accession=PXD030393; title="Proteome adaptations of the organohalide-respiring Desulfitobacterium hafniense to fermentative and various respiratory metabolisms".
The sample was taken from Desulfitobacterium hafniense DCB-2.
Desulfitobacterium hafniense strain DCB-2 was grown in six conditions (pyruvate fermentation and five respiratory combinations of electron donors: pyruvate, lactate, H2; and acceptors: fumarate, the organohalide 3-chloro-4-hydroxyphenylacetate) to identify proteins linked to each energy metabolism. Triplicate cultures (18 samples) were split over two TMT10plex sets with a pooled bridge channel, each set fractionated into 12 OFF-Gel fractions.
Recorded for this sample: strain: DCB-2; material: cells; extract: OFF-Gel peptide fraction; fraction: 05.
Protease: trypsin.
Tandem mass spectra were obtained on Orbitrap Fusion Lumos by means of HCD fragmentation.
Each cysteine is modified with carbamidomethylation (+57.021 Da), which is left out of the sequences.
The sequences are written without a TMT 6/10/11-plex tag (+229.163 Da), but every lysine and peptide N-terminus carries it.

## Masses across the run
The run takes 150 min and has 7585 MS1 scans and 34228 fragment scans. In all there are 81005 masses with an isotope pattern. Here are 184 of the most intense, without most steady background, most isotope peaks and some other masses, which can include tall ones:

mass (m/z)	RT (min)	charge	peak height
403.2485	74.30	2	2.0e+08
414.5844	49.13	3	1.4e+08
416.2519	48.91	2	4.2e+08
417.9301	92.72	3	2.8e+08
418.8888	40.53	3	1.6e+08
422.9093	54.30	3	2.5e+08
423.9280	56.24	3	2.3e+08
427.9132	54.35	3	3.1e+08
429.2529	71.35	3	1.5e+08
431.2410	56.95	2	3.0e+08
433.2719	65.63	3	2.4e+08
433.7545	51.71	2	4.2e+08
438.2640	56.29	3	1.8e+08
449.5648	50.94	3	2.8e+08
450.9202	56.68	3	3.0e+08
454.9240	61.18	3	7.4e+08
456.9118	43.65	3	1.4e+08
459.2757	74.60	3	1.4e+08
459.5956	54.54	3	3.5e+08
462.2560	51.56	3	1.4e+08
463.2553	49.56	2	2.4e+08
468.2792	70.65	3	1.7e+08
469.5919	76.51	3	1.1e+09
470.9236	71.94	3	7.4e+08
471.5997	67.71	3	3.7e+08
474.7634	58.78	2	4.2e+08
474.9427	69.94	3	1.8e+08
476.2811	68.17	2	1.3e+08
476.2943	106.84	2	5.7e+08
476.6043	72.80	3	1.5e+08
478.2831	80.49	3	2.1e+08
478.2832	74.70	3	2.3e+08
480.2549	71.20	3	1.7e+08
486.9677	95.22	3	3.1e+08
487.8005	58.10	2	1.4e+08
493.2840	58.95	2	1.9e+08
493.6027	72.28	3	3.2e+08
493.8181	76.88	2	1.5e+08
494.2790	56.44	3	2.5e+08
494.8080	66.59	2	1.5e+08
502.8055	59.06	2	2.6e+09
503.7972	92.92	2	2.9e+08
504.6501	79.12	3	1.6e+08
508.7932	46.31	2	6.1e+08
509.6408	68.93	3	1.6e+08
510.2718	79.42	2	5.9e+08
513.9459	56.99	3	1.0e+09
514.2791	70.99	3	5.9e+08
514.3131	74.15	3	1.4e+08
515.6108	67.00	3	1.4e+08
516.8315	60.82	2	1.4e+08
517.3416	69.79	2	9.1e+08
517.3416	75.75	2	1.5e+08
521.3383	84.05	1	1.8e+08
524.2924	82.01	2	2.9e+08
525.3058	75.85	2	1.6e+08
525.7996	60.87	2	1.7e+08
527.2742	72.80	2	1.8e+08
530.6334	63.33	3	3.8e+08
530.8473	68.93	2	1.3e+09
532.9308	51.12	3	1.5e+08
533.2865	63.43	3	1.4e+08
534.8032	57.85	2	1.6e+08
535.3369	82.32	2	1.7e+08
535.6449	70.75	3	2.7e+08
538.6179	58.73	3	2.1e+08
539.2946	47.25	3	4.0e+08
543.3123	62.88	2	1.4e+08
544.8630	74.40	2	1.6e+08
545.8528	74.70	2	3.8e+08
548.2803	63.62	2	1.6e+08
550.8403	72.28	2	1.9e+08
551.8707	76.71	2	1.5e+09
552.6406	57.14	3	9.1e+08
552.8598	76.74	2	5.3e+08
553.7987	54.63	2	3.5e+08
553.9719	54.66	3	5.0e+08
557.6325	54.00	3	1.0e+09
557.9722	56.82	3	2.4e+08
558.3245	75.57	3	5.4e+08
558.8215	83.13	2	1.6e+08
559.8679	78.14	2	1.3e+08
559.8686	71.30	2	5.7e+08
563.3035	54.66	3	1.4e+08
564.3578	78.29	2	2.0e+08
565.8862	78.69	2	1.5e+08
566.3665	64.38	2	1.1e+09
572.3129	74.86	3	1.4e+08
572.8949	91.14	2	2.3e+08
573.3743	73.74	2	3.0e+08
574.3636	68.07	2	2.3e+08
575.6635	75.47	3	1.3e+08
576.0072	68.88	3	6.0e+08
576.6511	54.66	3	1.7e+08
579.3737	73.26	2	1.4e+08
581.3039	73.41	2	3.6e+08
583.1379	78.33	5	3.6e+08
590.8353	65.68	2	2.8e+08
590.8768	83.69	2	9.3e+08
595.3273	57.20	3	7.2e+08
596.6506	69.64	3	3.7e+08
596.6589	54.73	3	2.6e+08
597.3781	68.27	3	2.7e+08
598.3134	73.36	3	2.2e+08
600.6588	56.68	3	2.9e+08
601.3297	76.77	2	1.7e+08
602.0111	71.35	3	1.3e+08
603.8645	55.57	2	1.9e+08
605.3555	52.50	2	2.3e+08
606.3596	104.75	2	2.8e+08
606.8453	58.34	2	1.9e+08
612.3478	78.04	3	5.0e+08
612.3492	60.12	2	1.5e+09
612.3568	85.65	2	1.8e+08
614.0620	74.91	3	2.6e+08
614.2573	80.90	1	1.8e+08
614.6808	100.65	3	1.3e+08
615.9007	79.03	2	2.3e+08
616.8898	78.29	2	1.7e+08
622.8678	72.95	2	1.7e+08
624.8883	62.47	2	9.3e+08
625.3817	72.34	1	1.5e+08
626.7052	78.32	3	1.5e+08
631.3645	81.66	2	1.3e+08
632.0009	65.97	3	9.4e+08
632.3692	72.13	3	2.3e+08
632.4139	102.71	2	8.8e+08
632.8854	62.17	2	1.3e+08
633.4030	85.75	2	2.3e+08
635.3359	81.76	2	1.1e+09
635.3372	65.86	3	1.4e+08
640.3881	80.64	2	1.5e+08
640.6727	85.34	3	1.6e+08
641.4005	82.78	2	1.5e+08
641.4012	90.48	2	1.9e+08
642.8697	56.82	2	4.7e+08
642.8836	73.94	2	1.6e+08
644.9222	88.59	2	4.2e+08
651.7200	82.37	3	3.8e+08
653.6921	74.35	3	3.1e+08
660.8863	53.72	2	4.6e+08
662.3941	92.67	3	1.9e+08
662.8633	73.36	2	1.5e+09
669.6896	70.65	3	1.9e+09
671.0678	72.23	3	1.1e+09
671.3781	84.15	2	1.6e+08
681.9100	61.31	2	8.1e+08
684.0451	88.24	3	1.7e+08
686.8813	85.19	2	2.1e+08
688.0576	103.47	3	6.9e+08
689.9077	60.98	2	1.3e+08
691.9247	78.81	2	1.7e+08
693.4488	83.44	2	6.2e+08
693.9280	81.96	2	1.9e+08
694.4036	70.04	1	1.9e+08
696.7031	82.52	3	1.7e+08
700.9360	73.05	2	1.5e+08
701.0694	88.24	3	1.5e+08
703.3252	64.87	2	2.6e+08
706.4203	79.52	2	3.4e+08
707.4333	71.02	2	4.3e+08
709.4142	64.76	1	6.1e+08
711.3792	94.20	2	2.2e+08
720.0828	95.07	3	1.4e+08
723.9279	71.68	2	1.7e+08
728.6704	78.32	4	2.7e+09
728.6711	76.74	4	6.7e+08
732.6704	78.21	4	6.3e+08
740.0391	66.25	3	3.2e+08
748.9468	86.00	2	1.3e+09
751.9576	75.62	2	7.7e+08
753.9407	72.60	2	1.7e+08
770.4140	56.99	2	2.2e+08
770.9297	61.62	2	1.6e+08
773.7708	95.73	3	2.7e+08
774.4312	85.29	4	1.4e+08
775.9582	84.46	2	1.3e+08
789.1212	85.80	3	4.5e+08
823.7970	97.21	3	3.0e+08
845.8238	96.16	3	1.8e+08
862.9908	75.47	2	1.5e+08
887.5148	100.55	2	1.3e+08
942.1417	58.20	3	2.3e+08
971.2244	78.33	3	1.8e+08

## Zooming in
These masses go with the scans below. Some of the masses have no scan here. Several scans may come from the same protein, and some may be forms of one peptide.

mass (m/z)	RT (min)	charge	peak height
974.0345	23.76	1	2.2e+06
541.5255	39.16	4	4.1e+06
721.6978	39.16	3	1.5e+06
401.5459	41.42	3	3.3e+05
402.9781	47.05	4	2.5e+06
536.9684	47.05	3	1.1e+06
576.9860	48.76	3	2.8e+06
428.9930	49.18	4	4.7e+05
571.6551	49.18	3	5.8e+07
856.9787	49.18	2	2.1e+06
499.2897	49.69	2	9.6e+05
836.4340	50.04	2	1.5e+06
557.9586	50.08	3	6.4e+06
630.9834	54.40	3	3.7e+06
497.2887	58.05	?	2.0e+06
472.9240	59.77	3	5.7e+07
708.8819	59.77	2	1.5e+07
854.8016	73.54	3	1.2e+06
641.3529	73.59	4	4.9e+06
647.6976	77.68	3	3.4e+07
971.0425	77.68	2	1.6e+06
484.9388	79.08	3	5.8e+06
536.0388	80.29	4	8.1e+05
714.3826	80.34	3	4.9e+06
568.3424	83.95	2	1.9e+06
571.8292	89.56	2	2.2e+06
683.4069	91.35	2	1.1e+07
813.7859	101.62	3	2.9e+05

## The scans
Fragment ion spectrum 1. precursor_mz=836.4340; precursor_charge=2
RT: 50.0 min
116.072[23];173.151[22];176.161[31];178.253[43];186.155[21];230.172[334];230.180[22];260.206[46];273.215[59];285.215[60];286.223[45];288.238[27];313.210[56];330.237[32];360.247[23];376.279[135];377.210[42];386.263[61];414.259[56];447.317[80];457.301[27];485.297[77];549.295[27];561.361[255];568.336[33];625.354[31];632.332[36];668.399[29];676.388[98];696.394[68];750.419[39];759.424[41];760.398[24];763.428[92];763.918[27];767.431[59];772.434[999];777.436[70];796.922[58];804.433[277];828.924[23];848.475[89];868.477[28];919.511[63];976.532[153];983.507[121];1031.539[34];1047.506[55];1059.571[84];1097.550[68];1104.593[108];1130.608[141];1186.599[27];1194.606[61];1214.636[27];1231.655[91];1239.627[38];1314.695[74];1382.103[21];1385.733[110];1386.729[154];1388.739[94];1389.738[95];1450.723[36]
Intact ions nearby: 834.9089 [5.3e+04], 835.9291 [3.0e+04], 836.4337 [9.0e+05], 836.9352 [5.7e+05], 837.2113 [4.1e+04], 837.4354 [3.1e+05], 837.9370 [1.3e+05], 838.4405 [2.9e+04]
Assigned peaks: 376.279 [y1+], 447.317 [y2+], 561.361 [y3+], 676.388 [y4+], 777.436 [y5+], 848.475 [y6+], 919.511 [y7+], 976.532 [y8+], 1194.606 [y10+], 377.210 [b1+], 549.295 [b3+], 759.424 [y5-H2O+], 1059.571 [y9-CH4SO+], 1130.608 [y10-CH4SO+], 1231.655 [y11-CH4SO+], 414.259 [b2-CH4SO+], 485.297 [b3-CH4SO+], 632.332 [b4-CH4SO+], 760.398 [b6-CH4SO+], 1047.506 [b9-CH4SO+], 804.433 [parent-CH4SO++], 230.172 [intact tag]
What it could be:
- M(ox)TAM(ox)GAATDNAK (99%)
Protein: ATP synthase gamma chain (atpG, B8FZ35)

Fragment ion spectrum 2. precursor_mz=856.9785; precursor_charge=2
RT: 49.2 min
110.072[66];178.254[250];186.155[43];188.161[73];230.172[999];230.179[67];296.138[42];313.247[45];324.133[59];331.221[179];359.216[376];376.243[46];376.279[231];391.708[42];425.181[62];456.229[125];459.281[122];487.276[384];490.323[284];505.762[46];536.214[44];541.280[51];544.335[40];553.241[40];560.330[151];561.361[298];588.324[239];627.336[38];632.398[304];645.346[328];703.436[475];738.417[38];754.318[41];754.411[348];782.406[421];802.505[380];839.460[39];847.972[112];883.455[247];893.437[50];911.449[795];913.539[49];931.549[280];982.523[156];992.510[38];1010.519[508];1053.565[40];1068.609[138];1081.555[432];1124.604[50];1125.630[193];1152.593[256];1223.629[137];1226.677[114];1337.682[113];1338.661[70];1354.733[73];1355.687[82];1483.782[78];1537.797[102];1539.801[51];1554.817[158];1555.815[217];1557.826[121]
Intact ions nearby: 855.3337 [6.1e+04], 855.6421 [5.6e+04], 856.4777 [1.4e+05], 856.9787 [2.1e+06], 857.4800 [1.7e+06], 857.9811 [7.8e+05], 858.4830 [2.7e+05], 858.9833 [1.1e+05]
Assigned peaks: 376.279 [y1+], 490.323 [y2+], 561.361 [y3+], 632.398 [y4+], 703.436 [y5+], 802.505 [y6+], 931.549 [y7+], 1068.609 [y8+], 1125.630 [y9+], 1226.677 [y10+], 1354.733 [y11+], 359.216 [b1+], 487.276 [b2+], 588.324 [b3+], 645.346 [b4+], 782.406 [b5+], 911.449 [b6+], 456.229 [b6++], 1010.519 [b7+], 505.762 [b7++], 1081.555 [b8+], 541.280 [b8++], 1152.593 [b9+], 1223.629 [b10+], 1337.682 [b11+], 544.335 [y3-NH3+], 913.539 [y7-H2O+], 627.336 [b4-H2O+], 893.437 [b6-H2O+], 992.510 [b7-H2O+], 331.221 [a1+], 459.281 [a2+], 560.330 [a3+], 754.411 [a5+], 883.455 [a6+], 982.523 [a7+], 1053.565 [a8+], 1124.604 [a9+], 847.972 [parent-H2O++], 296.138 [int. TGH], 324.133 [int. GHE], 425.181 [int. TGHE], 110.072 [H immonium], 230.172 [intact tag]
What it could be:
- EQTGHEVAAANK (99%)
Protein: Methyl-accepting chemotaxis sensory transducer (Dhaf_3774, B8FRN0)

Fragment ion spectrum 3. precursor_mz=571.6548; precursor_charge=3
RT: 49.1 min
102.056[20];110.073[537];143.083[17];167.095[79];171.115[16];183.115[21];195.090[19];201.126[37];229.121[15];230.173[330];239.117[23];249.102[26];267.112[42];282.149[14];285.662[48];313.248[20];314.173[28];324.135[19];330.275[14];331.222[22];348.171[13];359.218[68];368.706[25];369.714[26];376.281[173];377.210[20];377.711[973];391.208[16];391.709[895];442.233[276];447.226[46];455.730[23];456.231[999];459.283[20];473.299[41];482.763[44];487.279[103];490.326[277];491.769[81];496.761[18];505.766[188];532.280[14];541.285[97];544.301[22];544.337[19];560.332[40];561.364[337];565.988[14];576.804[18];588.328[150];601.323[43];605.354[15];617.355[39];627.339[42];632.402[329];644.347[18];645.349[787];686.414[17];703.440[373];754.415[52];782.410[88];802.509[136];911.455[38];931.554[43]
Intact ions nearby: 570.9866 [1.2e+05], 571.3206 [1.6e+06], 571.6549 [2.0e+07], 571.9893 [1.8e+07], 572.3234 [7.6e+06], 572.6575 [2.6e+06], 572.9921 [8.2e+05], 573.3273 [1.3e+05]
Same neutral mass as scan 2, in a different charge state and at about the same time. Recurring here: scan 2's b8++, y1+, y2+, y3+, y4+, y5+, y6+ and y7+.
Assigned peaks: 376.281 [y1+], 490.326 [y2+], 561.364 [y3+], 632.402 [y4+], 703.440 [y5+], 802.509 [y6+], 931.554 [y7+], 359.218 [b1+], 487.279 [b2+], 588.328 [b3+], 645.349 [b4+], 782.410 [b5+], 391.709 [b5++], 911.455 [b6+], 456.231 [b6++], 505.766 [b7++], 541.285 [b8++], 576.804 [b9++], 473.299 [y2-NH3+], 544.337 [y3-NH3+], 686.414 [y5-NH3+], 627.339 [b4-H2O+], 447.226 [b6-H2O++], 496.761 [b7-H2O++], 532.280 [b8-H2O++], 331.222 [a1+], 459.283 [a2+], 560.332 [a3+], 617.355 [a4+], 754.415 [a5+], 143.083 [int. AA], 167.095 [int. GH-CO], 171.115 [int. VA], 195.090 [int. GH], 201.126 [int. EV-CO], 229.121 [int. EV], 239.117 [int. HE-CO], 249.102 [int. HE-H2O], 267.112 [int. HE], 324.135 [int. GHE], 102.056 [E immonium], 110.073 [H immonium], 230.173 [intact tag]
What it could be:
- EQTGHEVAAANK (99%)
Protein: Methyl-accepting chemotaxis sensory transducer (Dhaf_3774, B8FRN0)

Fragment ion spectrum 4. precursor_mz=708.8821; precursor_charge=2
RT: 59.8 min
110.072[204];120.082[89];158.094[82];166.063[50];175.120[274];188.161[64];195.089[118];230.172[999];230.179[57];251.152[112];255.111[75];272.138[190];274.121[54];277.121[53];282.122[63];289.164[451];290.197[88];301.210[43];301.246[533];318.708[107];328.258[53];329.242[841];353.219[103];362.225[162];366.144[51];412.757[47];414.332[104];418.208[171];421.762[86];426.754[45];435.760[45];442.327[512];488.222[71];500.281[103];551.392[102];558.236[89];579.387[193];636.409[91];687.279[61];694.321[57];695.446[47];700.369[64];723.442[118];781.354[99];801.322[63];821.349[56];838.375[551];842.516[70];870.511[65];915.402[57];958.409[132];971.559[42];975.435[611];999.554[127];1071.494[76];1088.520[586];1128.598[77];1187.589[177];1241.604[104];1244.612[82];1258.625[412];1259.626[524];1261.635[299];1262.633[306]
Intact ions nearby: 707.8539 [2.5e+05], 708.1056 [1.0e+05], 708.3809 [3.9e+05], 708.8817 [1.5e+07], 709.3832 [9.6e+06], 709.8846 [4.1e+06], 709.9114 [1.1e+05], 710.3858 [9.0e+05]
Assigned peaks: 175.120 [y1+], 289.164 [y2+], 418.208 [y3+], 694.321 [y5+], 781.354 [y6+], 838.375 [y7+], 975.435 [y8+], 488.222 [y8++], 1088.520 [y9+], 329.242 [b1+], 442.327 [b2+], 579.387 [b3+], 636.409 [b4+], 723.442 [b5+], 362.225 [b5++], 870.511 [b6+], 435.760 [b6++], 999.554 [b7+], 500.281 [b7++], 1128.598 [b8+], 158.094 [y1-NH3+], 272.138 [y2-NH3+], 821.349 [y7-NH3+], 958.409 [y8-NH3+], 1071.494 [y9-NH3+], 353.219 [b5-H2O++], 426.754 [b6-H2O++], 301.246 [a1+], 414.332 [a2+], 551.392 [a3+], 695.446 [a5+], 842.516 [a6+], 971.559 [a7+], 700.369 [parent-NH3++], 195.089 [int. HG], 251.152 [int. IH], 277.121 [int. FE], 282.122 [int. HGS], 110.072 [H immonium], 120.082 [F immonium], 230.172 [intact tag]
What it could be:
- VIHGSFEENR (99%)
Protein: Methyl-accepting chemotaxis sensory transducer (Dhaf_3774, B8FRN0)

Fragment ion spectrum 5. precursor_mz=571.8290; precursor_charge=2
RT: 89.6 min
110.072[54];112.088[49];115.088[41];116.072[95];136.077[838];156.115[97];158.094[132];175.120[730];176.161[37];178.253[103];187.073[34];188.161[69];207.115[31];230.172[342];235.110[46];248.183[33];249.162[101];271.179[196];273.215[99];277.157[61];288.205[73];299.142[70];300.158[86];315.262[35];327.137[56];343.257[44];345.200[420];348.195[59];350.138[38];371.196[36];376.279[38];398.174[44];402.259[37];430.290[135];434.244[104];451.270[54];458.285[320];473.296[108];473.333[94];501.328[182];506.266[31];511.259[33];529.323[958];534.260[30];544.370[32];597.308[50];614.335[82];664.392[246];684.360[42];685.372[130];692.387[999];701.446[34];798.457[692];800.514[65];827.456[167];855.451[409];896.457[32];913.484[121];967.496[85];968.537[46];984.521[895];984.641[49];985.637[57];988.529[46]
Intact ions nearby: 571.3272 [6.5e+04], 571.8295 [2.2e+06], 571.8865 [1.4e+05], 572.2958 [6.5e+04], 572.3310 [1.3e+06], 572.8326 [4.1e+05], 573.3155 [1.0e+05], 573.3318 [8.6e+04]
Assigned peaks: 175.120 [y1+], 288.205 [y2+], 451.270 [y3+], 614.335 [y4+], 685.372 [y5+], 798.457 [y6+], 345.200 [b1+], 458.285 [b2+], 529.323 [b3+], 692.387 [b4+], 855.451 [b5+], 968.537 [b6+], 158.094 [y1-NH3+], 271.179 [y2-NH3+], 434.244 [y3-NH3+], 597.308 [y4-NH3+], 430.290 [a2+], 501.328 [a3+], 664.392 [a4+], 827.456 [a5+], 207.115 [int. AY-CO], 235.110 [int. AY], 249.162 [int. YL-CO], 277.157 [int. YL], 299.142 [int. YY-CO], 327.137 [int. YY], 348.195 [int. LAY], 398.174 [int. AYY], 511.259 [int. LAYY], 112.088 [R-NH3 immonium], 136.077 [Y immonium], 230.172 [intact tag]
What it could be:
- DLAYYLR (99%)
Protein: Reductive dehalogenase (Dhaf_0711, B8FVY9)

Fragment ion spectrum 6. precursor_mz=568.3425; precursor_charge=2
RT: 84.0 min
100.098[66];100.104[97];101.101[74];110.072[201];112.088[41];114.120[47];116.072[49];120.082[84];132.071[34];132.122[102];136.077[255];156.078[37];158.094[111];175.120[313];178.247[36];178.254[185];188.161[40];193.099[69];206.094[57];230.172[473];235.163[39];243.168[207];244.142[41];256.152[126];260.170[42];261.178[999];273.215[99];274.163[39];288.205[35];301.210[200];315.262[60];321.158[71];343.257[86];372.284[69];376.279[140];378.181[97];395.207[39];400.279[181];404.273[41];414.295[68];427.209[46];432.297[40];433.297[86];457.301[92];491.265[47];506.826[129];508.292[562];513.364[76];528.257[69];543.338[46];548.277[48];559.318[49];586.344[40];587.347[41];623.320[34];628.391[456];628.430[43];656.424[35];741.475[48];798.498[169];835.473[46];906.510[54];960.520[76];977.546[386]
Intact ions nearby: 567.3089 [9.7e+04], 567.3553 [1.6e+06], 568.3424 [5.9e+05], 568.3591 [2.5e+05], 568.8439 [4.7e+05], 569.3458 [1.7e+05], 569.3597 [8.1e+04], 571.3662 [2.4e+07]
Assigned peaks: 175.120 [y1+], 395.207 [y3+], 508.292 [y4+], 623.320 [y5+], 835.473 [y7+], 301.210 [b1+], 400.279 [b2+], 513.364 [b3+], 628.391 [b4+], 741.475 [b5+], 798.498 [b6+], 158.094 [y1-NH3+], 321.158 [y2-NH3+], 378.181 [y3-NH3+], 491.265 [y4-NH3+], 273.215 [a1+], 372.284 [a2+], 112.088 [R-NH3 immonium], 136.077 [Y immonium], 230.172 [intact tag]
What it could be:
- AVIDLGYR (99%)
Protein: Reductive dehalogenase (Dhaf_0711, B8FVY9)

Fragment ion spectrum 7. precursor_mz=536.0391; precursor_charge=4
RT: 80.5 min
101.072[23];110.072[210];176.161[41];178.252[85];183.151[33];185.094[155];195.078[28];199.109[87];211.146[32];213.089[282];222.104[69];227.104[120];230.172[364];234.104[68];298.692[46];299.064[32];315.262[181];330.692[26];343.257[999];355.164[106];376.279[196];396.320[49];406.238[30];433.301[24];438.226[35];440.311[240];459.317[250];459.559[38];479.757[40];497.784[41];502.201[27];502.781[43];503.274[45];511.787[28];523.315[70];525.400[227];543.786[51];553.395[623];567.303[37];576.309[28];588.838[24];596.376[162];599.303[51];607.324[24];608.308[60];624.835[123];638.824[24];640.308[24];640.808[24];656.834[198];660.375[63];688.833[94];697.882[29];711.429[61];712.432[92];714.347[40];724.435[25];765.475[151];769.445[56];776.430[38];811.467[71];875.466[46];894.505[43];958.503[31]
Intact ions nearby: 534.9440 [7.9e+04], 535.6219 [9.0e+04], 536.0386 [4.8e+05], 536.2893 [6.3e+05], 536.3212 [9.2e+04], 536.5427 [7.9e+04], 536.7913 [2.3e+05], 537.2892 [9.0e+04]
Assigned peaks: 376.279 [y1+], 523.315 [y2+], 660.375 [y3+], 330.692 [y3++], 875.466 [y5+], 640.308 [y8++], 688.833 [y9++], 459.559 [y9+++], 343.257 [b1+], 440.311 [b2+], 553.395 [b3+], 765.475 [b5+], 459.317 [y2-CH4SO+], 596.376 [y3-CH4SO+], 298.692 [y3-CH4SO++], 724.435 [y4-CH4SO+], 811.467 [y5-CH4SO+], 958.503 [y6-CH4SO+], 608.308 [y8-CH4SO++], 656.834 [y9-CH4SO++], 315.262 [a1+], 525.400 [a3+], 183.151 [int. PI-CO], 185.094 [int. PD-CO], 199.109 [int. PE-CO], 211.146 [int. PI], 213.089 [int. PD], 227.104 [int. PE], 355.164 [int. PEQ], 502.201 [int. PEQM(ox)], 101.072 [Q immonium], 110.072 [H immonium], 230.172 [intact tag], 640.808 [y8++ iso1]
What it could be:
- LPIPDPEQM(ox)SQHM(ox)K (99%)
Protein: Reductive dehalogenase (Dhaf_0711, B8FVY9)

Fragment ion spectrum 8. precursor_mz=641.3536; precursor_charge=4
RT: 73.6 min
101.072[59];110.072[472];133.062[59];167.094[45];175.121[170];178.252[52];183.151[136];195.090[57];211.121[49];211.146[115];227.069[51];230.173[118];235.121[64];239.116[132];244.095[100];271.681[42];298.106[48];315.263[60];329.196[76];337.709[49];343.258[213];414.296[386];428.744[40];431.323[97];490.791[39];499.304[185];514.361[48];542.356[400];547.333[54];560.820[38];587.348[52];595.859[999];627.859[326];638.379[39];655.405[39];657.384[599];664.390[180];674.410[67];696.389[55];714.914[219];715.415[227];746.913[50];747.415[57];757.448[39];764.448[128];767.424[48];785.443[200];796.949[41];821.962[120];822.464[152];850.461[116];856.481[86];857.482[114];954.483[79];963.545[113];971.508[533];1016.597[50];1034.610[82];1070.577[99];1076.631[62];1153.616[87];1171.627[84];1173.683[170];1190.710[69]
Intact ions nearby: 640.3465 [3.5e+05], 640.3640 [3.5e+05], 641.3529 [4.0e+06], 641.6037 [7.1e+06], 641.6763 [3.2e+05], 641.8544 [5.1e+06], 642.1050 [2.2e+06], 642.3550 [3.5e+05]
Assigned peaks: 175.121 [y1+], 499.304 [y4+], 655.405 [y5+], 627.859 [y10++], 696.389 [y11++], 746.913 [y12++], 343.258 [b1+], 414.296 [b2+], 542.356 [b3+], 657.384 [b4+], 785.443 [b5+], 856.481 [b6+], 971.508 [b7+], 1070.577 [b8+], 1171.627 [b9+], 638.379 [y5-NH3+], 1190.710 [y10-CH4SO+], 595.859 [y10-CH4SO++], 664.390 [y11-CH4SO++], 714.914 [y12-CH4SO++], 1153.616 [b9-H2O+], 315.263 [a1+], 514.361 [a3+], 757.448 [a5+], 183.151 [int. PL-CO], 211.121 [int. TH-CO], 211.146 [int. PL], 235.121 [int. HP], 239.116 [int. TH], 244.095 [int. QD], 101.072 [Q immonium], 110.072 [H immonium], 230.173 [intact tag], 715.415 [y12-CH4SO++ iso1], 747.415 [y12++ iso1]
What it could be:
- LAQDQADVTHPLLM(ox)ERPVQR (99%)
Protein: ATP synthase gamma chain (atpG, B8FZ35)

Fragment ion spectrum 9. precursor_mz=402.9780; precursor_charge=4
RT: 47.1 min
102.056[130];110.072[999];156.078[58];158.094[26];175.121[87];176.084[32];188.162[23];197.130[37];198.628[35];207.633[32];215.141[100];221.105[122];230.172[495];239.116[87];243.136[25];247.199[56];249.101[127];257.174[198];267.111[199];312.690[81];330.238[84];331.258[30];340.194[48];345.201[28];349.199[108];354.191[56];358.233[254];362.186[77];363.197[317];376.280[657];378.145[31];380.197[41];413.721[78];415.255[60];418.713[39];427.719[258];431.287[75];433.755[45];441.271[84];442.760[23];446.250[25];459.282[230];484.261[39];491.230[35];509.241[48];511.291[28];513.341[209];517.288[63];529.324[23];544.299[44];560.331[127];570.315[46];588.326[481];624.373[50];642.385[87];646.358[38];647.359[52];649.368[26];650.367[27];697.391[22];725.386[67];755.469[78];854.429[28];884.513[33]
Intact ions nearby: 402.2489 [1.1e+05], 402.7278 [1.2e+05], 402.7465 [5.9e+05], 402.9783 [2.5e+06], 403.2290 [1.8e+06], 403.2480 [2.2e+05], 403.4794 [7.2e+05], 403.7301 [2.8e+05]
Assigned peaks: 376.280 [y1+], 513.341 [y2+], 257.174 [y2++], 642.385 [y3+], 755.469 [y4+], 884.513 [y5+], 442.760 [y5++], 511.291 [y6++], 358.233 [b1+], 459.282 [b2+], 588.326 [b3+], 725.386 [b4+], 363.197 [b4++], 854.429 [b5+], 427.719 [b5++], 484.261 [b6++], 624.373 [y3-H2O+], 312.690 [y3-H2O++], 433.755 [y5-H2O++], 441.271 [b2-H2O+], 570.315 [b3-H2O+], 354.191 [b4-H2O++], 418.713 [b5-H2O++], 330.238 [a1+], 431.287 [a2+], 560.331 [a3+], 697.391 [a4+], 215.141 [int. EL-CO], 239.116 [int. EH-CO], 243.136 [int. EL], 249.101 [int. EH-H2O], 267.111 [int. EH], 362.186 [int. HEL-H2O], 380.197 [int. HEL], 509.241 [int. EHEL], 102.056 [E immonium], 110.072 [H immonium], 230.172 [intact tag]
What it could be:
- QTEHELEHK (99%)
Protein: Uncharacterized protein (Dhaf_1120, B8FZV6)

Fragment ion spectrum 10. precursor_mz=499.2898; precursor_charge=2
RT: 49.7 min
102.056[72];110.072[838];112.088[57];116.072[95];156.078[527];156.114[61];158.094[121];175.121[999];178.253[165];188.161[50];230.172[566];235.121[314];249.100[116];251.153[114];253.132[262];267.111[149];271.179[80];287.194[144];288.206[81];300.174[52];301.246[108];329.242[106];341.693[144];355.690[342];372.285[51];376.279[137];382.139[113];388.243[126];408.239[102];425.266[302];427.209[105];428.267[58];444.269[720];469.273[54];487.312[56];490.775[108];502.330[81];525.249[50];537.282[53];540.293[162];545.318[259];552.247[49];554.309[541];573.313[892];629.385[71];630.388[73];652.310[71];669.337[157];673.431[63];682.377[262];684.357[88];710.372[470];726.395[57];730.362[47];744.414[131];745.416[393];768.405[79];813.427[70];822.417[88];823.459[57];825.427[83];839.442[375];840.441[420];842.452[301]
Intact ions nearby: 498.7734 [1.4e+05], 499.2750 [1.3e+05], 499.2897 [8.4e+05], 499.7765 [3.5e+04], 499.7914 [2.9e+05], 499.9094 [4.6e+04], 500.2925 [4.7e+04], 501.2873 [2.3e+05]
Assigned peaks: -
What it could be: unknown

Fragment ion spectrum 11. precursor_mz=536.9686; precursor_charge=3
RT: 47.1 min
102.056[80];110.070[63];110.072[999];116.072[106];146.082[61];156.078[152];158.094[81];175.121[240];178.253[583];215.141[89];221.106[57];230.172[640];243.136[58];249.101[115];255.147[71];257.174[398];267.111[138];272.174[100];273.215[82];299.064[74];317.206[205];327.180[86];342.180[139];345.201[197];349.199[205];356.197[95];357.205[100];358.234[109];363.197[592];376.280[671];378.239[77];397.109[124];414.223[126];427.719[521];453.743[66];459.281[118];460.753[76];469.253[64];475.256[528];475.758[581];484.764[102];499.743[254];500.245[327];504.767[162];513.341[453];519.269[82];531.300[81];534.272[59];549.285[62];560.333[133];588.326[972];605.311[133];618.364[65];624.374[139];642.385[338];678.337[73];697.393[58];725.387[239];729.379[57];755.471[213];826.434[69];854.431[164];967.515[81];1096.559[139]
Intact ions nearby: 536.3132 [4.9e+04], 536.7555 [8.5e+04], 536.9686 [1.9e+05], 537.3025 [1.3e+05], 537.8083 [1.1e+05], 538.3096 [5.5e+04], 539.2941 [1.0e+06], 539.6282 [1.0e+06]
Same neutral mass as scan 9, at another charge and at about the same time. Shared peaks include that scan's b4++, b5+, b5++, y1+, y2+, y2++, y3+ and y4+.
Assigned peaks: 376.280 [y1+], 513.341 [y2+], 257.174 [y2++], 642.385 [y3+], 755.471 [y4+], 378.239 [y4++], 358.234 [b1+], 459.281 [b2+], 588.326 [b3+], 725.387 [b4+], 363.197 [b4++], 854.431 [b5+], 427.719 [b5++], 967.515 [b6+], 1096.559 [b7+], 624.374 [y3-H2O+], 475.256 [b6-H2O++], 560.333 [a3+], 697.393 [a4+], 826.434 [a5+], 215.141 [int. EL-CO], 243.136 [int. EL], 249.101 [int. EH-H2O], 267.111 [int. EH], 102.056 [E immonium], 110.072 [H immonium], 230.172 [intact tag], 475.758 [b6-H2O++ iso1]
What it could be:
- QTEHELEHK (99%)
Protein: Uncharacterized protein (Dhaf_1120, B8FZV6)

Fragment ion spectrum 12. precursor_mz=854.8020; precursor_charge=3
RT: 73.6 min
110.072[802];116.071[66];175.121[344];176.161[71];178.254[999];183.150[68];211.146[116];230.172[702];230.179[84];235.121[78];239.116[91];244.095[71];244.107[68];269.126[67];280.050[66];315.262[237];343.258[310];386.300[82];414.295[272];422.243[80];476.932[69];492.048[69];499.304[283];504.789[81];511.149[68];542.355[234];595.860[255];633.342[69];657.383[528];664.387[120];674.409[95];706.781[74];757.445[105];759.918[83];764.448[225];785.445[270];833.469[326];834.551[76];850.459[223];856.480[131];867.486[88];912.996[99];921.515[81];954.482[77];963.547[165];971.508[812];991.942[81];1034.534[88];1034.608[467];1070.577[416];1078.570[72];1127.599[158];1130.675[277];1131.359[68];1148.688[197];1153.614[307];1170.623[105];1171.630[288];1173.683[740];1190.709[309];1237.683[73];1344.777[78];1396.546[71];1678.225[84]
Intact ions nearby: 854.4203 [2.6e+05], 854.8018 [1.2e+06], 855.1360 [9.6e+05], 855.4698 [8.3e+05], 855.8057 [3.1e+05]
The same neutral mass as scan 8, at another charge and at about the same time. The peaks in common include scan 8's b4+, b5+, b6+, b7+, b8+, b9+, y1+ and y4+.
Assigned peaks: 175.121 [y1+], 499.304 [y4+], 343.258 [b1+], 414.295 [b2+], 542.355 [b3+], 657.383 [b4+], 785.445 [b5+], 856.480 [b6+], 971.508 [b7+], 1070.577 [b8+], 1171.630 [b9+], 759.918 [b12++], 867.486 [y7-CH4SO+], 1190.709 [y10-CH4SO+], 1237.683 [y10-NH3+], 1153.614 [b9-H2O+], 315.262 [a1+], 386.300 [a2+], 757.445 [a5+], 833.469 [parent-CH4SO+++], 183.150 [int. PL-CO], 211.146 [int. PL], 235.121 [int. HP], 239.116 [int. TH], 244.095 [int. QD], 110.072 [H immonium], 230.172 [intact tag]
What it could be:
- LAQDQADVTHPLLM(ox)ERPVQR (99%)
Protein: ATP synthase gamma chain (atpG, B8FZ35)

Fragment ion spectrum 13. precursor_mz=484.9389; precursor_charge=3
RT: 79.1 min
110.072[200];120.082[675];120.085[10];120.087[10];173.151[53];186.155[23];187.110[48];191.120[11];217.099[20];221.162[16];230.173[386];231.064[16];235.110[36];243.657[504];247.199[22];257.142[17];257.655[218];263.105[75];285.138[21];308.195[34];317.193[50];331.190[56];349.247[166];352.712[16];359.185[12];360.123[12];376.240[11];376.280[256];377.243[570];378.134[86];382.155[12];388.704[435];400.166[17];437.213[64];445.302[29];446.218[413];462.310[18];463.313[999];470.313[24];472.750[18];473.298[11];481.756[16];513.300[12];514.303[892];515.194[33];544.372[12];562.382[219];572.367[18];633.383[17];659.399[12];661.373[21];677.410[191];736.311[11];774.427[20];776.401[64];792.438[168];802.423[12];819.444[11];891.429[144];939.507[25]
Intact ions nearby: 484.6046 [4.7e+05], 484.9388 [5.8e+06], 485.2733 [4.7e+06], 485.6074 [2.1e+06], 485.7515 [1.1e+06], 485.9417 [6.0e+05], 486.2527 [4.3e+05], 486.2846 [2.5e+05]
Assigned peaks: 376.280 [y1+], 463.313 [y2+], 562.382 [y3+], 677.410 [y4+], 792.438 [y5+], 939.507 [y6+], 377.243 [b1+], 514.303 [b2+], 257.655 [b2++], 661.373 [b3+], 331.190 [b3++], 776.401 [b4+], 388.704 [b4++], 891.429 [b5+], 446.218 [b5++], 445.302 [y2-H2O+], 544.372 [y3-H2O+], 659.399 [y4-H2O+], 774.427 [y5-H2O+], 437.213 [b5-H2O++], 349.247 [a1+], 633.383 [a3+], 187.110 [int. VS], 231.064 [int. DD], 235.110 [int. FD-CO], 257.142 [int. HF-CO], 263.105 [int. FD], 285.138 [int. HF], 378.134 [int. FDD], 400.166 [int. HFD], 515.194 [int. HFDD], 110.072 [H immonium], 120.082 [F immonium], 230.173 [intact tag]
What it could be:
- FHFDDVSK (99%)
Protein: Reductive dehalogenase (Dhaf_0696, B8FVX4)

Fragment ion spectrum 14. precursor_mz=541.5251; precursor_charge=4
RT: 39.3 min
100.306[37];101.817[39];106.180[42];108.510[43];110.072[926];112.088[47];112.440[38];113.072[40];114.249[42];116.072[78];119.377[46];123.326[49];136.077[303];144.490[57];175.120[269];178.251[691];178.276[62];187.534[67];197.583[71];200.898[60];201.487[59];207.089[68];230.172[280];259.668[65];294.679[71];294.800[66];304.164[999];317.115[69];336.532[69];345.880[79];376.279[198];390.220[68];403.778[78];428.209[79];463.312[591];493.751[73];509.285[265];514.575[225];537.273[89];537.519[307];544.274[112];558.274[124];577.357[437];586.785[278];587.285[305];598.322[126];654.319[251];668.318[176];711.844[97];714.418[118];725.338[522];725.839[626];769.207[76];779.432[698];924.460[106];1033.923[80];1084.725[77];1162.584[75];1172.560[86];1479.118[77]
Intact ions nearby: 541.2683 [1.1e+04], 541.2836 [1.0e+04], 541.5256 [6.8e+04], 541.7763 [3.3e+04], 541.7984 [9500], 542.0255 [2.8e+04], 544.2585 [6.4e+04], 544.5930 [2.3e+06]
Assigned peaks: 376.279 [y1+], 463.312 [y2+], 577.357 [y3+], 714.418 [y4+], 493.751 [b6++], 558.274 [b7++], 1172.560 [b8+], 586.785 [b8++], 668.318 [b9++], 725.338 [b10++], 598.322 [b3-NH3+], 537.273 [parent-NH3++++], 110.072 [H immonium], 112.088 [R-NH3 immonium], 136.077 [Y immonium], 230.172 [intact tag], 587.285 [b8++ iso1], 725.839 [b10++ iso1]
What it could be:
- NRDEQNEGYNHNSK (99%)
Protein: Reductive dehalogenase (Dhaf_0711, B8FVY9)

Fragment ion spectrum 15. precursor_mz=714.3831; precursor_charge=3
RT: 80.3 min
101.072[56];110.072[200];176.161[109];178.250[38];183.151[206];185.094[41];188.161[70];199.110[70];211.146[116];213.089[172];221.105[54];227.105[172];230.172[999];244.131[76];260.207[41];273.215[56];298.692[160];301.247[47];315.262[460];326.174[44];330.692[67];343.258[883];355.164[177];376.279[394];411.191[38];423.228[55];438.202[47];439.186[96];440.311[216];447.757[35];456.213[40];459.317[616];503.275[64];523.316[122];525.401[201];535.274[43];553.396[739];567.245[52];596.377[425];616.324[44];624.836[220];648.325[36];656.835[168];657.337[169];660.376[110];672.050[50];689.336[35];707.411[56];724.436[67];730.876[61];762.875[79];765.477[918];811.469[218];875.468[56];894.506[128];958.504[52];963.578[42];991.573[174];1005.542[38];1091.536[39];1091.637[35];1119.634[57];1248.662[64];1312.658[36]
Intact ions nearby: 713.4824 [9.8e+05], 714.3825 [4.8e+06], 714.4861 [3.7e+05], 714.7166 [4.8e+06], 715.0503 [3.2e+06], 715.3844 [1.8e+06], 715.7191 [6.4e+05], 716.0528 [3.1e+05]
The same neutral mass as scan 7, at another charge and at about the same time. Recurring here: scan 7's b2+, b3+, b5+, y1+, y2+, y3+, y3++ and y5+.
Assigned peaks: 376.279 [y1+], 523.316 [y2+], 660.376 [y3+], 330.692 [y3++], 875.468 [y5+], 343.258 [b1+], 440.311 [b2+], 553.396 [b3+], 765.477 [b5+], 991.573 [b7+], 1119.634 [b8+], 459.317 [y2-CH4SO+], 596.377 [y3-CH4SO+], 298.692 [y3-CH4SO++], 724.436 [y4-CH4SO+], 811.469 [y5-CH4SO+], 958.504 [y6-CH4SO+], 1312.658 [y9-CH4SO+], 1248.662 [b9-H2O+], 315.262 [a1+], 525.401 [a3+], 963.578 [a7+], 1091.637 [a8+], 183.151 [int. PI-CO], 185.094 [int. PD-CO], 199.110 [int. PE-CO], 211.146 [int. PI], 213.089 [int. PD], 227.105 [int. PE], 326.174 [int. IPD], 355.164 [int. PEQ], 423.228 [int. PIPD], 439.186 [int. PDPE], 567.245 [int. PDPEQ], 101.072 [Q immonium], 110.072 [H immonium], 230.172 [intact tag]
What it could be:
- LPIPDPEQM(ox)SQHM(ox)K (99%)
Protein: Reductive dehalogenase (Dhaf_0711, B8FVY9)

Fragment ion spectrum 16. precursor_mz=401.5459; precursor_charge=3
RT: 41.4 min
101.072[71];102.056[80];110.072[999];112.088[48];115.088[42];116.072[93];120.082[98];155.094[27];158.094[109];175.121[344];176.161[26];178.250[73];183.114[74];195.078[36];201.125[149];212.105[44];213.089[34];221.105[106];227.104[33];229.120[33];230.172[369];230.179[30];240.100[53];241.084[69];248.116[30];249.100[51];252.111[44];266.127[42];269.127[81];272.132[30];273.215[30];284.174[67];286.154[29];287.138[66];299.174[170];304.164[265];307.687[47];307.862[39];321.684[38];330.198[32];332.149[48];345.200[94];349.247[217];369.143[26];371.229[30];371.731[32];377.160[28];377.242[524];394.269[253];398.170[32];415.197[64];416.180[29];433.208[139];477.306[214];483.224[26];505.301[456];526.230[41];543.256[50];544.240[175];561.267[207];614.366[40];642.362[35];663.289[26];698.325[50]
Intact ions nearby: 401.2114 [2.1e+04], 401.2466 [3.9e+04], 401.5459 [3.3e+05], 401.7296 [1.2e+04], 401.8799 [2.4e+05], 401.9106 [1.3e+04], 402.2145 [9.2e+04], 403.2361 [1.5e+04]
Assigned peaks: 175.121 [y1+], 304.164 [y2+], 433.208 [y3+], 561.267 [y4+], 698.325 [y5+], 377.242 [b1+], 505.301 [b2+], 642.362 [b3+], 321.684 [b3++], 158.094 [y1-NH3+], 286.154 [y2-H2O+], 287.138 [y2-NH3+], 415.197 [y3-H2O+], 416.180 [y3-NH3+], 543.256 [y4-H2O+], 544.240 [y4-NH3+], 272.132 [y4-H2O++], 349.247 [a1+], 477.306 [a2+], 614.366 [a3+], 266.127 [int. QH], 101.072 [Q immonium], 102.056 [E immonium], 110.072 [H immonium], 112.088 [R-NH3 immonium], 120.082 [F immonium], 230.172 [intact tag]
What it could be:
- FQHQEER (99%)
Protein: RNA polymerase, sigma 54 subunit, RpoN (Dhaf_4719, B8FXW3)

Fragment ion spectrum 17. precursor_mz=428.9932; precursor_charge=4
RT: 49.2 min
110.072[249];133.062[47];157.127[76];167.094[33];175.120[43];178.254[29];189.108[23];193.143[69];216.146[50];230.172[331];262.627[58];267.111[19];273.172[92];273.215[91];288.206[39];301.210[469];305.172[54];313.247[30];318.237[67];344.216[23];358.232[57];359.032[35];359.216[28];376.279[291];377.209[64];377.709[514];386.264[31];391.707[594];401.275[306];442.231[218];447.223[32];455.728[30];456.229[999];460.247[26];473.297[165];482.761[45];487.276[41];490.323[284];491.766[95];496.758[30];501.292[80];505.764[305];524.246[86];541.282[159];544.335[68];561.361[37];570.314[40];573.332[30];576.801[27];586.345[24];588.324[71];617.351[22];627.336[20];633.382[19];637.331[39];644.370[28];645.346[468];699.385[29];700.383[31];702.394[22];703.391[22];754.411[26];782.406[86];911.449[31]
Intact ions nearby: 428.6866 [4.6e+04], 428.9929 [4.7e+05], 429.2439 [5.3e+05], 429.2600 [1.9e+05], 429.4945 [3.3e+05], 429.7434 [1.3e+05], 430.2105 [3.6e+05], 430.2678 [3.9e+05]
The same neutral mass as scan 3, in a different charge state and at about the same time. The peaks in common include scan 3's b6+, b6++, b7++, b8++, b9++, y1+, y2+ and y3+.
Assigned peaks: 376.279 [y1+], 490.323 [y2+], 561.361 [y3+], 359.216 [b1+], 487.276 [b2+], 588.324 [b3+], 645.346 [b4+], 782.406 [b5+], 391.707 [b5++], 911.449 [b6+], 456.229 [b6++], 505.764 [b7++], 541.282 [b8++], 576.801 [b9++], 473.297 [y2-NH3+], 544.335 [y3-NH3+], 570.314 [b3-H2O+], 627.336 [b4-H2O+], 447.223 [b6-H2O++], 496.758 [b7-H2O++], 617.351 [a4+], 754.411 [a5+], 267.111 [int. HE], 110.072 [H immonium], 230.172 [intact tag]
What it could be:
- EQTGHEVAAANK (99%)
Protein: Methyl-accepting chemotaxis sensory transducer (Dhaf_3774, B8FRN0)

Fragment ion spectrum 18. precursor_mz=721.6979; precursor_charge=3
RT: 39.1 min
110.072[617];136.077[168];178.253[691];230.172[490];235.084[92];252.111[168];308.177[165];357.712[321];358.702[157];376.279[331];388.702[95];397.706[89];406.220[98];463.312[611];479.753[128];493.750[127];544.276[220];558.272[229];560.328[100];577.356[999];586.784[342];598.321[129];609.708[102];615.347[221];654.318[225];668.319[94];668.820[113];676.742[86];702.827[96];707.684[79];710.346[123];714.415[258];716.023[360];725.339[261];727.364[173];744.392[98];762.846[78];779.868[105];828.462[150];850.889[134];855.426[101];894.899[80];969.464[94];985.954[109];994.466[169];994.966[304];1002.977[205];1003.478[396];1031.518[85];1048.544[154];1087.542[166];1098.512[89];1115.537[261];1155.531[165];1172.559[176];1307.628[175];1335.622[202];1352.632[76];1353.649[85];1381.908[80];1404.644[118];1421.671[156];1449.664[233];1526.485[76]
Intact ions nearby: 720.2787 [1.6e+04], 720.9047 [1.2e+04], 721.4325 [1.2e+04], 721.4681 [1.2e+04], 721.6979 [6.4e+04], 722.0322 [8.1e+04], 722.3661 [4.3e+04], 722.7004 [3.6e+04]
Same neutral mass as scan 14, at another charge and at about the same time. The peaks in common include scan 14's b8+, b8++, b9++, b10++, y1+, y2+, y3+ and y4+.
Assigned peaks: 376.279 [y1+], 463.312 [y2+], 577.356 [y3+], 714.415 [y4+], 357.712 [y4++], 828.462 [y5+], 1048.544 [y7+], 710.346 [y10++], 615.347 [b3+], 308.177 [b3++], 744.392 [b4+], 493.750 [b6++], 1115.537 [b7+], 558.272 [b7++], 1172.559 [b8+], 586.784 [b8++], 1335.622 [b9+], 668.319 [b9++], 1449.664 [b10+], 725.339 [b10++], 850.889 [b12++], 560.328 [y3-NH3+], 406.220 [y5-NH3++], 1031.518 [y7-NH3+], 598.321 [b3-NH3+], 727.364 [b4-NH3+], 855.426 [b5-NH3+], 969.464 [b6-NH3+], 1098.512 [b7-NH3+], 1155.531 [b8-NH3+], 1087.542 [a7+], 1307.628 [a9+], 1421.671 [a10+], 716.023 [parent-NH3+++], 252.111 [int. NH], 110.072 [H immonium], 136.077 [Y immonium], 230.172 [intact tag], 668.820 [b9++ iso1]
What it could be:
- NRDEQNEGYNHNSK (99%)
Protein: Reductive dehalogenase (Dhaf_0711, B8FVY9)

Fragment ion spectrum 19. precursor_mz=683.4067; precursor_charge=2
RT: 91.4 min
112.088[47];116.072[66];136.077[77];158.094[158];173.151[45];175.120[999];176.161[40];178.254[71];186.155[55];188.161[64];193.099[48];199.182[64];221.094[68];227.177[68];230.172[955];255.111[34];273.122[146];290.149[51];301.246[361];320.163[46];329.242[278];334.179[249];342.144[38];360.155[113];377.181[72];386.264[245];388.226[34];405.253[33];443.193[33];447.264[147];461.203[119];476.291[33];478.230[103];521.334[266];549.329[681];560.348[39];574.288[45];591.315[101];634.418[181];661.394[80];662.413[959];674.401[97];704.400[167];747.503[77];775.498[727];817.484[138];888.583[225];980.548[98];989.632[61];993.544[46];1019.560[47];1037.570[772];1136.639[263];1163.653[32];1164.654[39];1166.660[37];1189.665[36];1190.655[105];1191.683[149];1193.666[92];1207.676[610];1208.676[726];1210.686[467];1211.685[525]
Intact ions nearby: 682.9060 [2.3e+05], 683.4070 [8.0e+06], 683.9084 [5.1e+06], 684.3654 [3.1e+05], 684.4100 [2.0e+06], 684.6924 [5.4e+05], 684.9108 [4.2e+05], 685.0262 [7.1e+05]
Assigned peaks: 175.120 [y1+], 290.149 [y2+], 377.181 [y3+], 478.230 [y4+], 591.315 [y5+], 704.400 [y6+], 817.484 [y7+], 980.548 [y8+], 1037.570 [y9+], 329.242 [b1+], 386.264 [b2+], 549.329 [b3+], 662.413 [b4+], 775.498 [b5+], 888.583 [b6+], 989.632 [b7+], 1191.683 [b9+], 158.094 [y1-NH3+], 273.122 [y2-NH3+], 360.155 [y3-NH3+], 461.203 [y4-NH3+], 574.288 [y5-NH3+], 1019.560 [y9-H2O+], 301.246 [a1+], 521.334 [a3+], 634.418 [a4+], 747.503 [a5+], 674.401 [parent-H2O++], 193.099 [int. GY-CO], 199.182 [int. II-CO], 221.094 [int. GY], 227.177 [int. II], 334.179 [int. GYI], 447.264 [int. GYII], 112.088 [R-NH3 immonium], 136.077 [Y immonium], 230.172 [intact tag]
What it could be:
- VGYIIITSDR (99%)
Protein: ATP synthase gamma chain (atpG, B8FZ35)

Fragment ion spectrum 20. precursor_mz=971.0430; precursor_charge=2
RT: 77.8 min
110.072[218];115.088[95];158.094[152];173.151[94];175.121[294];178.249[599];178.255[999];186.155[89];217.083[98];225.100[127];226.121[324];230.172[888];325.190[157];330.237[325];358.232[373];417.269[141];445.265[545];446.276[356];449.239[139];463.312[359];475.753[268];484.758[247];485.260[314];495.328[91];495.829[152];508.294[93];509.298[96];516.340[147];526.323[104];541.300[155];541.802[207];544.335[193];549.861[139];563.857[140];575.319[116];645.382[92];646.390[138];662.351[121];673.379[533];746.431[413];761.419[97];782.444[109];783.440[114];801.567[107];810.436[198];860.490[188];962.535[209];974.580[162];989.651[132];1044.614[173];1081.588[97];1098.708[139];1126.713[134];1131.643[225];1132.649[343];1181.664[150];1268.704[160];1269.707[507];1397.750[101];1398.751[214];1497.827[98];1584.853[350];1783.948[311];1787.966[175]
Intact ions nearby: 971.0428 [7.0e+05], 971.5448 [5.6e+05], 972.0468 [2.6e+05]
Assigned peaks: 175.121 [y1+], 446.276 [y4+], 575.319 [y5+], 662.351 [y6+], 761.419 [y7+], 860.490 [y8+], 1044.614 [y10+], 1131.643 [y11+], 1268.704 [y12+], 1397.750 [y13+], 358.232 [b1+], 445.265 [b2+], 544.335 [b3+], 673.379 [b4+], 810.436 [b5+], 1081.588 [b8+], 541.300 [b8++], 158.094 [y1-NH3+], 526.323 [b3-H2O+], 330.237 [a1+], 417.269 [a2+], 516.340 [a3+], 645.382 [a4+], 782.444 [a5+], 962.535 [parent-NH3++], 110.072 [H immonium], 230.172 [intact tag], 541.802 [b8++ iso1]
What it could be:
- QSVEHSALVVSELGTR (99%)
Protein: Methyl-accepting chemotaxis sensory transducer (Dhaf_3774, B8FRN0)

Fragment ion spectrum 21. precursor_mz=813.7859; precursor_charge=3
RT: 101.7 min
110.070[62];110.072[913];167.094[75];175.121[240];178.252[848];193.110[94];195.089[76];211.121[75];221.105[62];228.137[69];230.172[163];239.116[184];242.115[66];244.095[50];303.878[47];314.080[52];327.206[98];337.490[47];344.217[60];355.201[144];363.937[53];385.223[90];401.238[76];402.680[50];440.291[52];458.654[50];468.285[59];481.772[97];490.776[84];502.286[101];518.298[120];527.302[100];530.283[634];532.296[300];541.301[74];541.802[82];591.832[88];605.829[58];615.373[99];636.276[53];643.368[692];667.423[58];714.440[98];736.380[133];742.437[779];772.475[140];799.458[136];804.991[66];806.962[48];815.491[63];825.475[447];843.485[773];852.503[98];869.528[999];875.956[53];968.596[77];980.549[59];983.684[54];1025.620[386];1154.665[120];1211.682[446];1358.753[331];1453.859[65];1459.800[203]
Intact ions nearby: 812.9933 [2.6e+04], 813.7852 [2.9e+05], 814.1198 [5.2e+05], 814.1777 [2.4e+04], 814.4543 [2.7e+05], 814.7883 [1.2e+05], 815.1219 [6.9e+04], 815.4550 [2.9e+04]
Assigned peaks: 175.121 [y1+], 772.475 [y7+], 869.528 [y8+], 968.596 [y9+], 1025.620 [y10+], 1154.665 [y11+], 1211.682 [y12+], 1358.753 [y13+], 1459.800 [y14+], 344.217 [b1+], 401.238 [b2+], 530.283 [b3+], 643.368 [b4+], 742.437 [b5+], 843.485 [b6+], 980.549 [b7+], 490.776 [b7++], 541.301 [b8++], 736.380 [b12++], 385.223 [y3-NH3+], 852.503 [y8-NH3+], 825.475 [b6-H2O+], 481.772 [b7-H2O++], 532.296 [b8-H2O++], 605.829 [b9-H2O++], 502.286 [a3+], 615.373 [a4+], 714.440 [a5+], 815.491 [a6+], 211.121 [int. TH-CO], 221.105 [int. TH-H2O], 228.137 [int. LN], 239.116 [int. TH], 242.115 [int. PSG], 244.095 [int. GEG], 355.201 [int. PSGL], 468.285 [int. PSGLL], 110.072 [H immonium], 230.172 [intact tag], 541.802 [b8++ iso1]
What it could be:
- NGELVTHTFGEGVPSGLLNLR (99%)
Protein: histidine kinase (Dhaf_1231, B8G173)

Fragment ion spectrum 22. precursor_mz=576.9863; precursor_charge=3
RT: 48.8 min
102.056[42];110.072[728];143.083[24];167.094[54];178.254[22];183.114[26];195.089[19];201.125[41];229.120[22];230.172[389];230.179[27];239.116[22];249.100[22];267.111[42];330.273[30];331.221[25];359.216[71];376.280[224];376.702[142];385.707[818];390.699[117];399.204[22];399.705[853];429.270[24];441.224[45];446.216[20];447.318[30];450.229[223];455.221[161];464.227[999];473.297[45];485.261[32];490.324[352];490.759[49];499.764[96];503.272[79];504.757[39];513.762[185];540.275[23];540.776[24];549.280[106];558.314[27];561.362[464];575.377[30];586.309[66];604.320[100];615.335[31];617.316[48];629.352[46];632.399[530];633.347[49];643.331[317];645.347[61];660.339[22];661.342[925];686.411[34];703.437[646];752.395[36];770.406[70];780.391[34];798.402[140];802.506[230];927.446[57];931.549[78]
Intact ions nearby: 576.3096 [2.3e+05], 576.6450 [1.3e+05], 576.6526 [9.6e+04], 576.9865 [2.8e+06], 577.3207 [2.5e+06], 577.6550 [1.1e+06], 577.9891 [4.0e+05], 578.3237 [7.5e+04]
Assigned peaks: -
What it could be: no confident match

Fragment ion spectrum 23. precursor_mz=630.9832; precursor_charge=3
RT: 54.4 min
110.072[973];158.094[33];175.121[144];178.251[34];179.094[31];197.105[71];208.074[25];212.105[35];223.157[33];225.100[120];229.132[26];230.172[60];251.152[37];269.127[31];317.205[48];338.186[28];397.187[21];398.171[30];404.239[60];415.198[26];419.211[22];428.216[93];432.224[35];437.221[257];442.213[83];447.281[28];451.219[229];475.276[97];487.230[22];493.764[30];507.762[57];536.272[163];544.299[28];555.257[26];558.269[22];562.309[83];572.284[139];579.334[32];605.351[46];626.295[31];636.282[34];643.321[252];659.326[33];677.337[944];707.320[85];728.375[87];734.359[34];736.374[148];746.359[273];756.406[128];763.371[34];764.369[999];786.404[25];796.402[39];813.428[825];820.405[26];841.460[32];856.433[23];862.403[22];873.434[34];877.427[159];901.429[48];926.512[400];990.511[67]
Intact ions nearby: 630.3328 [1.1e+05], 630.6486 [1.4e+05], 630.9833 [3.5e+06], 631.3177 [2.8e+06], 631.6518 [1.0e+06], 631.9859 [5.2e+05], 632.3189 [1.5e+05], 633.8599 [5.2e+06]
Assigned peaks: 175.121 [y1+], 432.224 [y3+], 636.282 [y5+], 707.320 [y6+], 820.405 [y7+], 877.427 [y8+], 990.511 [y9+], 317.205 [b1+], 404.239 [b2+], 475.276 [b3+], 562.309 [b4+], 677.337 [b5+], 764.369 [b6+], 901.429 [b7+], 451.219 [b7++], 507.762 [b8++], 536.272 [b9++], 158.094 [y1-NH3+], 415.198 [y3-NH3+], 572.284 [y5-CH4SO+], 643.321 [y6-CH4SO+], 756.406 [y7-CH4SO+], 813.428 [y8-CH4SO+], 926.512 [y9-CH4SO+], 544.299 [b4-H2O+], 659.326 [b5-H2O+], 746.359 [b6-H2O+], 442.213 [b7-H2O++], 447.281 [a3+], 736.374 [a6+], 873.434 [a7+], 197.105 [int. SH-CO], 223.157 [int. HL-CO], 225.100 [int. SH], 251.152 [int. HL], 338.186 [int. SHL], 110.072 [H immonium], 230.172 [intact tag]
What it could be:
- SSASDSHLGIAGM(ox)QER (99%)
Protein: histidine kinase (Dhaf_1231, B8G173)

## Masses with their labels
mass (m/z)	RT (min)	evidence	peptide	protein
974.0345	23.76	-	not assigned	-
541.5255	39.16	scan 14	NRDEQNEGYNHNSK	Reductive dehalogenase (B8FVY9)
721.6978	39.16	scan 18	NRDEQNEGYNHNSK	Reductive dehalogenase (B8FVY9)
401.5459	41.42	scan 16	FQHQEER	RNA polymerase, sigma 54 subunit, RpoN (B8FXW3)
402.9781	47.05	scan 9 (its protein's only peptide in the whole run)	QTEHELEHK	Uncharacterized protein (B8FZV6) (rests on one peptide)
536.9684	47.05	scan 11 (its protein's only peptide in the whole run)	QTEHELEHK	Uncharacterized protein (B8FZV6) (rests on one peptide)
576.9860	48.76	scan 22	not assigned	-
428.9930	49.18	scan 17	EQTGHEVAAANK	Methyl-accepting chemotaxis sensory transducer (B8FRN0)
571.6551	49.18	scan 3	EQTGHEVAAANK	Methyl-accepting chemotaxis sensory transducer (B8FRN0)
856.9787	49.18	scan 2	EQTGHEVAAANK	Methyl-accepting chemotaxis sensory transducer (B8FRN0)
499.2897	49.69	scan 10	not assigned	-
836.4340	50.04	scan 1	M(ox)TAM(ox)GAATDNAK	atpG
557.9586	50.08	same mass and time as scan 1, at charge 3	M(ox)TAM(ox)GAATDNAK	atpG
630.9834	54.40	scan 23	SSASDSHLGIAGM(ox)QER	histidine kinase (B8G173)
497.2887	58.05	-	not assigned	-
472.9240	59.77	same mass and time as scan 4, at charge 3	VIHGSFEENR	Methyl-accepting chemotaxis sensory transducer (B8FRN0)
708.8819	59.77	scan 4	VIHGSFEENR	Methyl-accepting chemotaxis sensory transducer (B8FRN0)
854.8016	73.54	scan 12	LAQDQADVTHPLLM(ox)ERPVQR	atpG
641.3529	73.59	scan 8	LAQDQADVTHPLLM(ox)ERPVQR	atpG
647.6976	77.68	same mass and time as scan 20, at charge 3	QSVEHSALVVSELGTR	Methyl-accepting chemotaxis sensory transducer (B8FRN0)
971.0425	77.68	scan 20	QSVEHSALVVSELGTR	Methyl-accepting chemotaxis sensory transducer (B8FRN0)
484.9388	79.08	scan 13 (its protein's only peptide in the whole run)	FHFDDVSK	Reductive dehalogenase (B8FVX4) (rests on one peptide)
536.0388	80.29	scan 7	LPIPDPEQM(ox)SQHM(ox)K	Reductive dehalogenase (B8FVY9)
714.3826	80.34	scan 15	LPIPDPEQM(ox)SQHM(ox)K	Reductive dehalogenase (B8FVY9)
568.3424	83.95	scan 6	AVIDLGYR	Reductive dehalogenase (B8FVY9)
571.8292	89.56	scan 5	DLAYYLR	Reductive dehalogenase (B8FVY9)
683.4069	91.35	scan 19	VGYIIITSDR	atpG
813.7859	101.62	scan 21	NGELVTHTFGEGVPSGLLNLR	histidine kinase (B8G173)

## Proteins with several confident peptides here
- Scans 1, 8, 12 and 19: 3 peptides of ATP synthase gamma chain (atpG, B8FZ35). These scans cover residues 56-85 and 237-248 of its 281 residues.
- Scans 2, 3, 4, 17 and 20: 3 peptides of Methyl-accepting chemotaxis sensory transducer (Dhaf_3774, B8FRN0). These scans cover residues 58-67, 172-183 and 370-385 of its 574 residues.
- Scans 5, 6, 7, 14, 15 and 18: 4 peptides of Reductive dehalogenase (Dhaf_0711, B8FVY9). These scans cover residues 8-21, 66-73 and 184-204 of its 488 residues.
- Scans 21 and 23: 2 peptides of histidine kinase (Dhaf_1231, B8G173). These scans cover residues 101-121 and 438-453 of its 482 residues.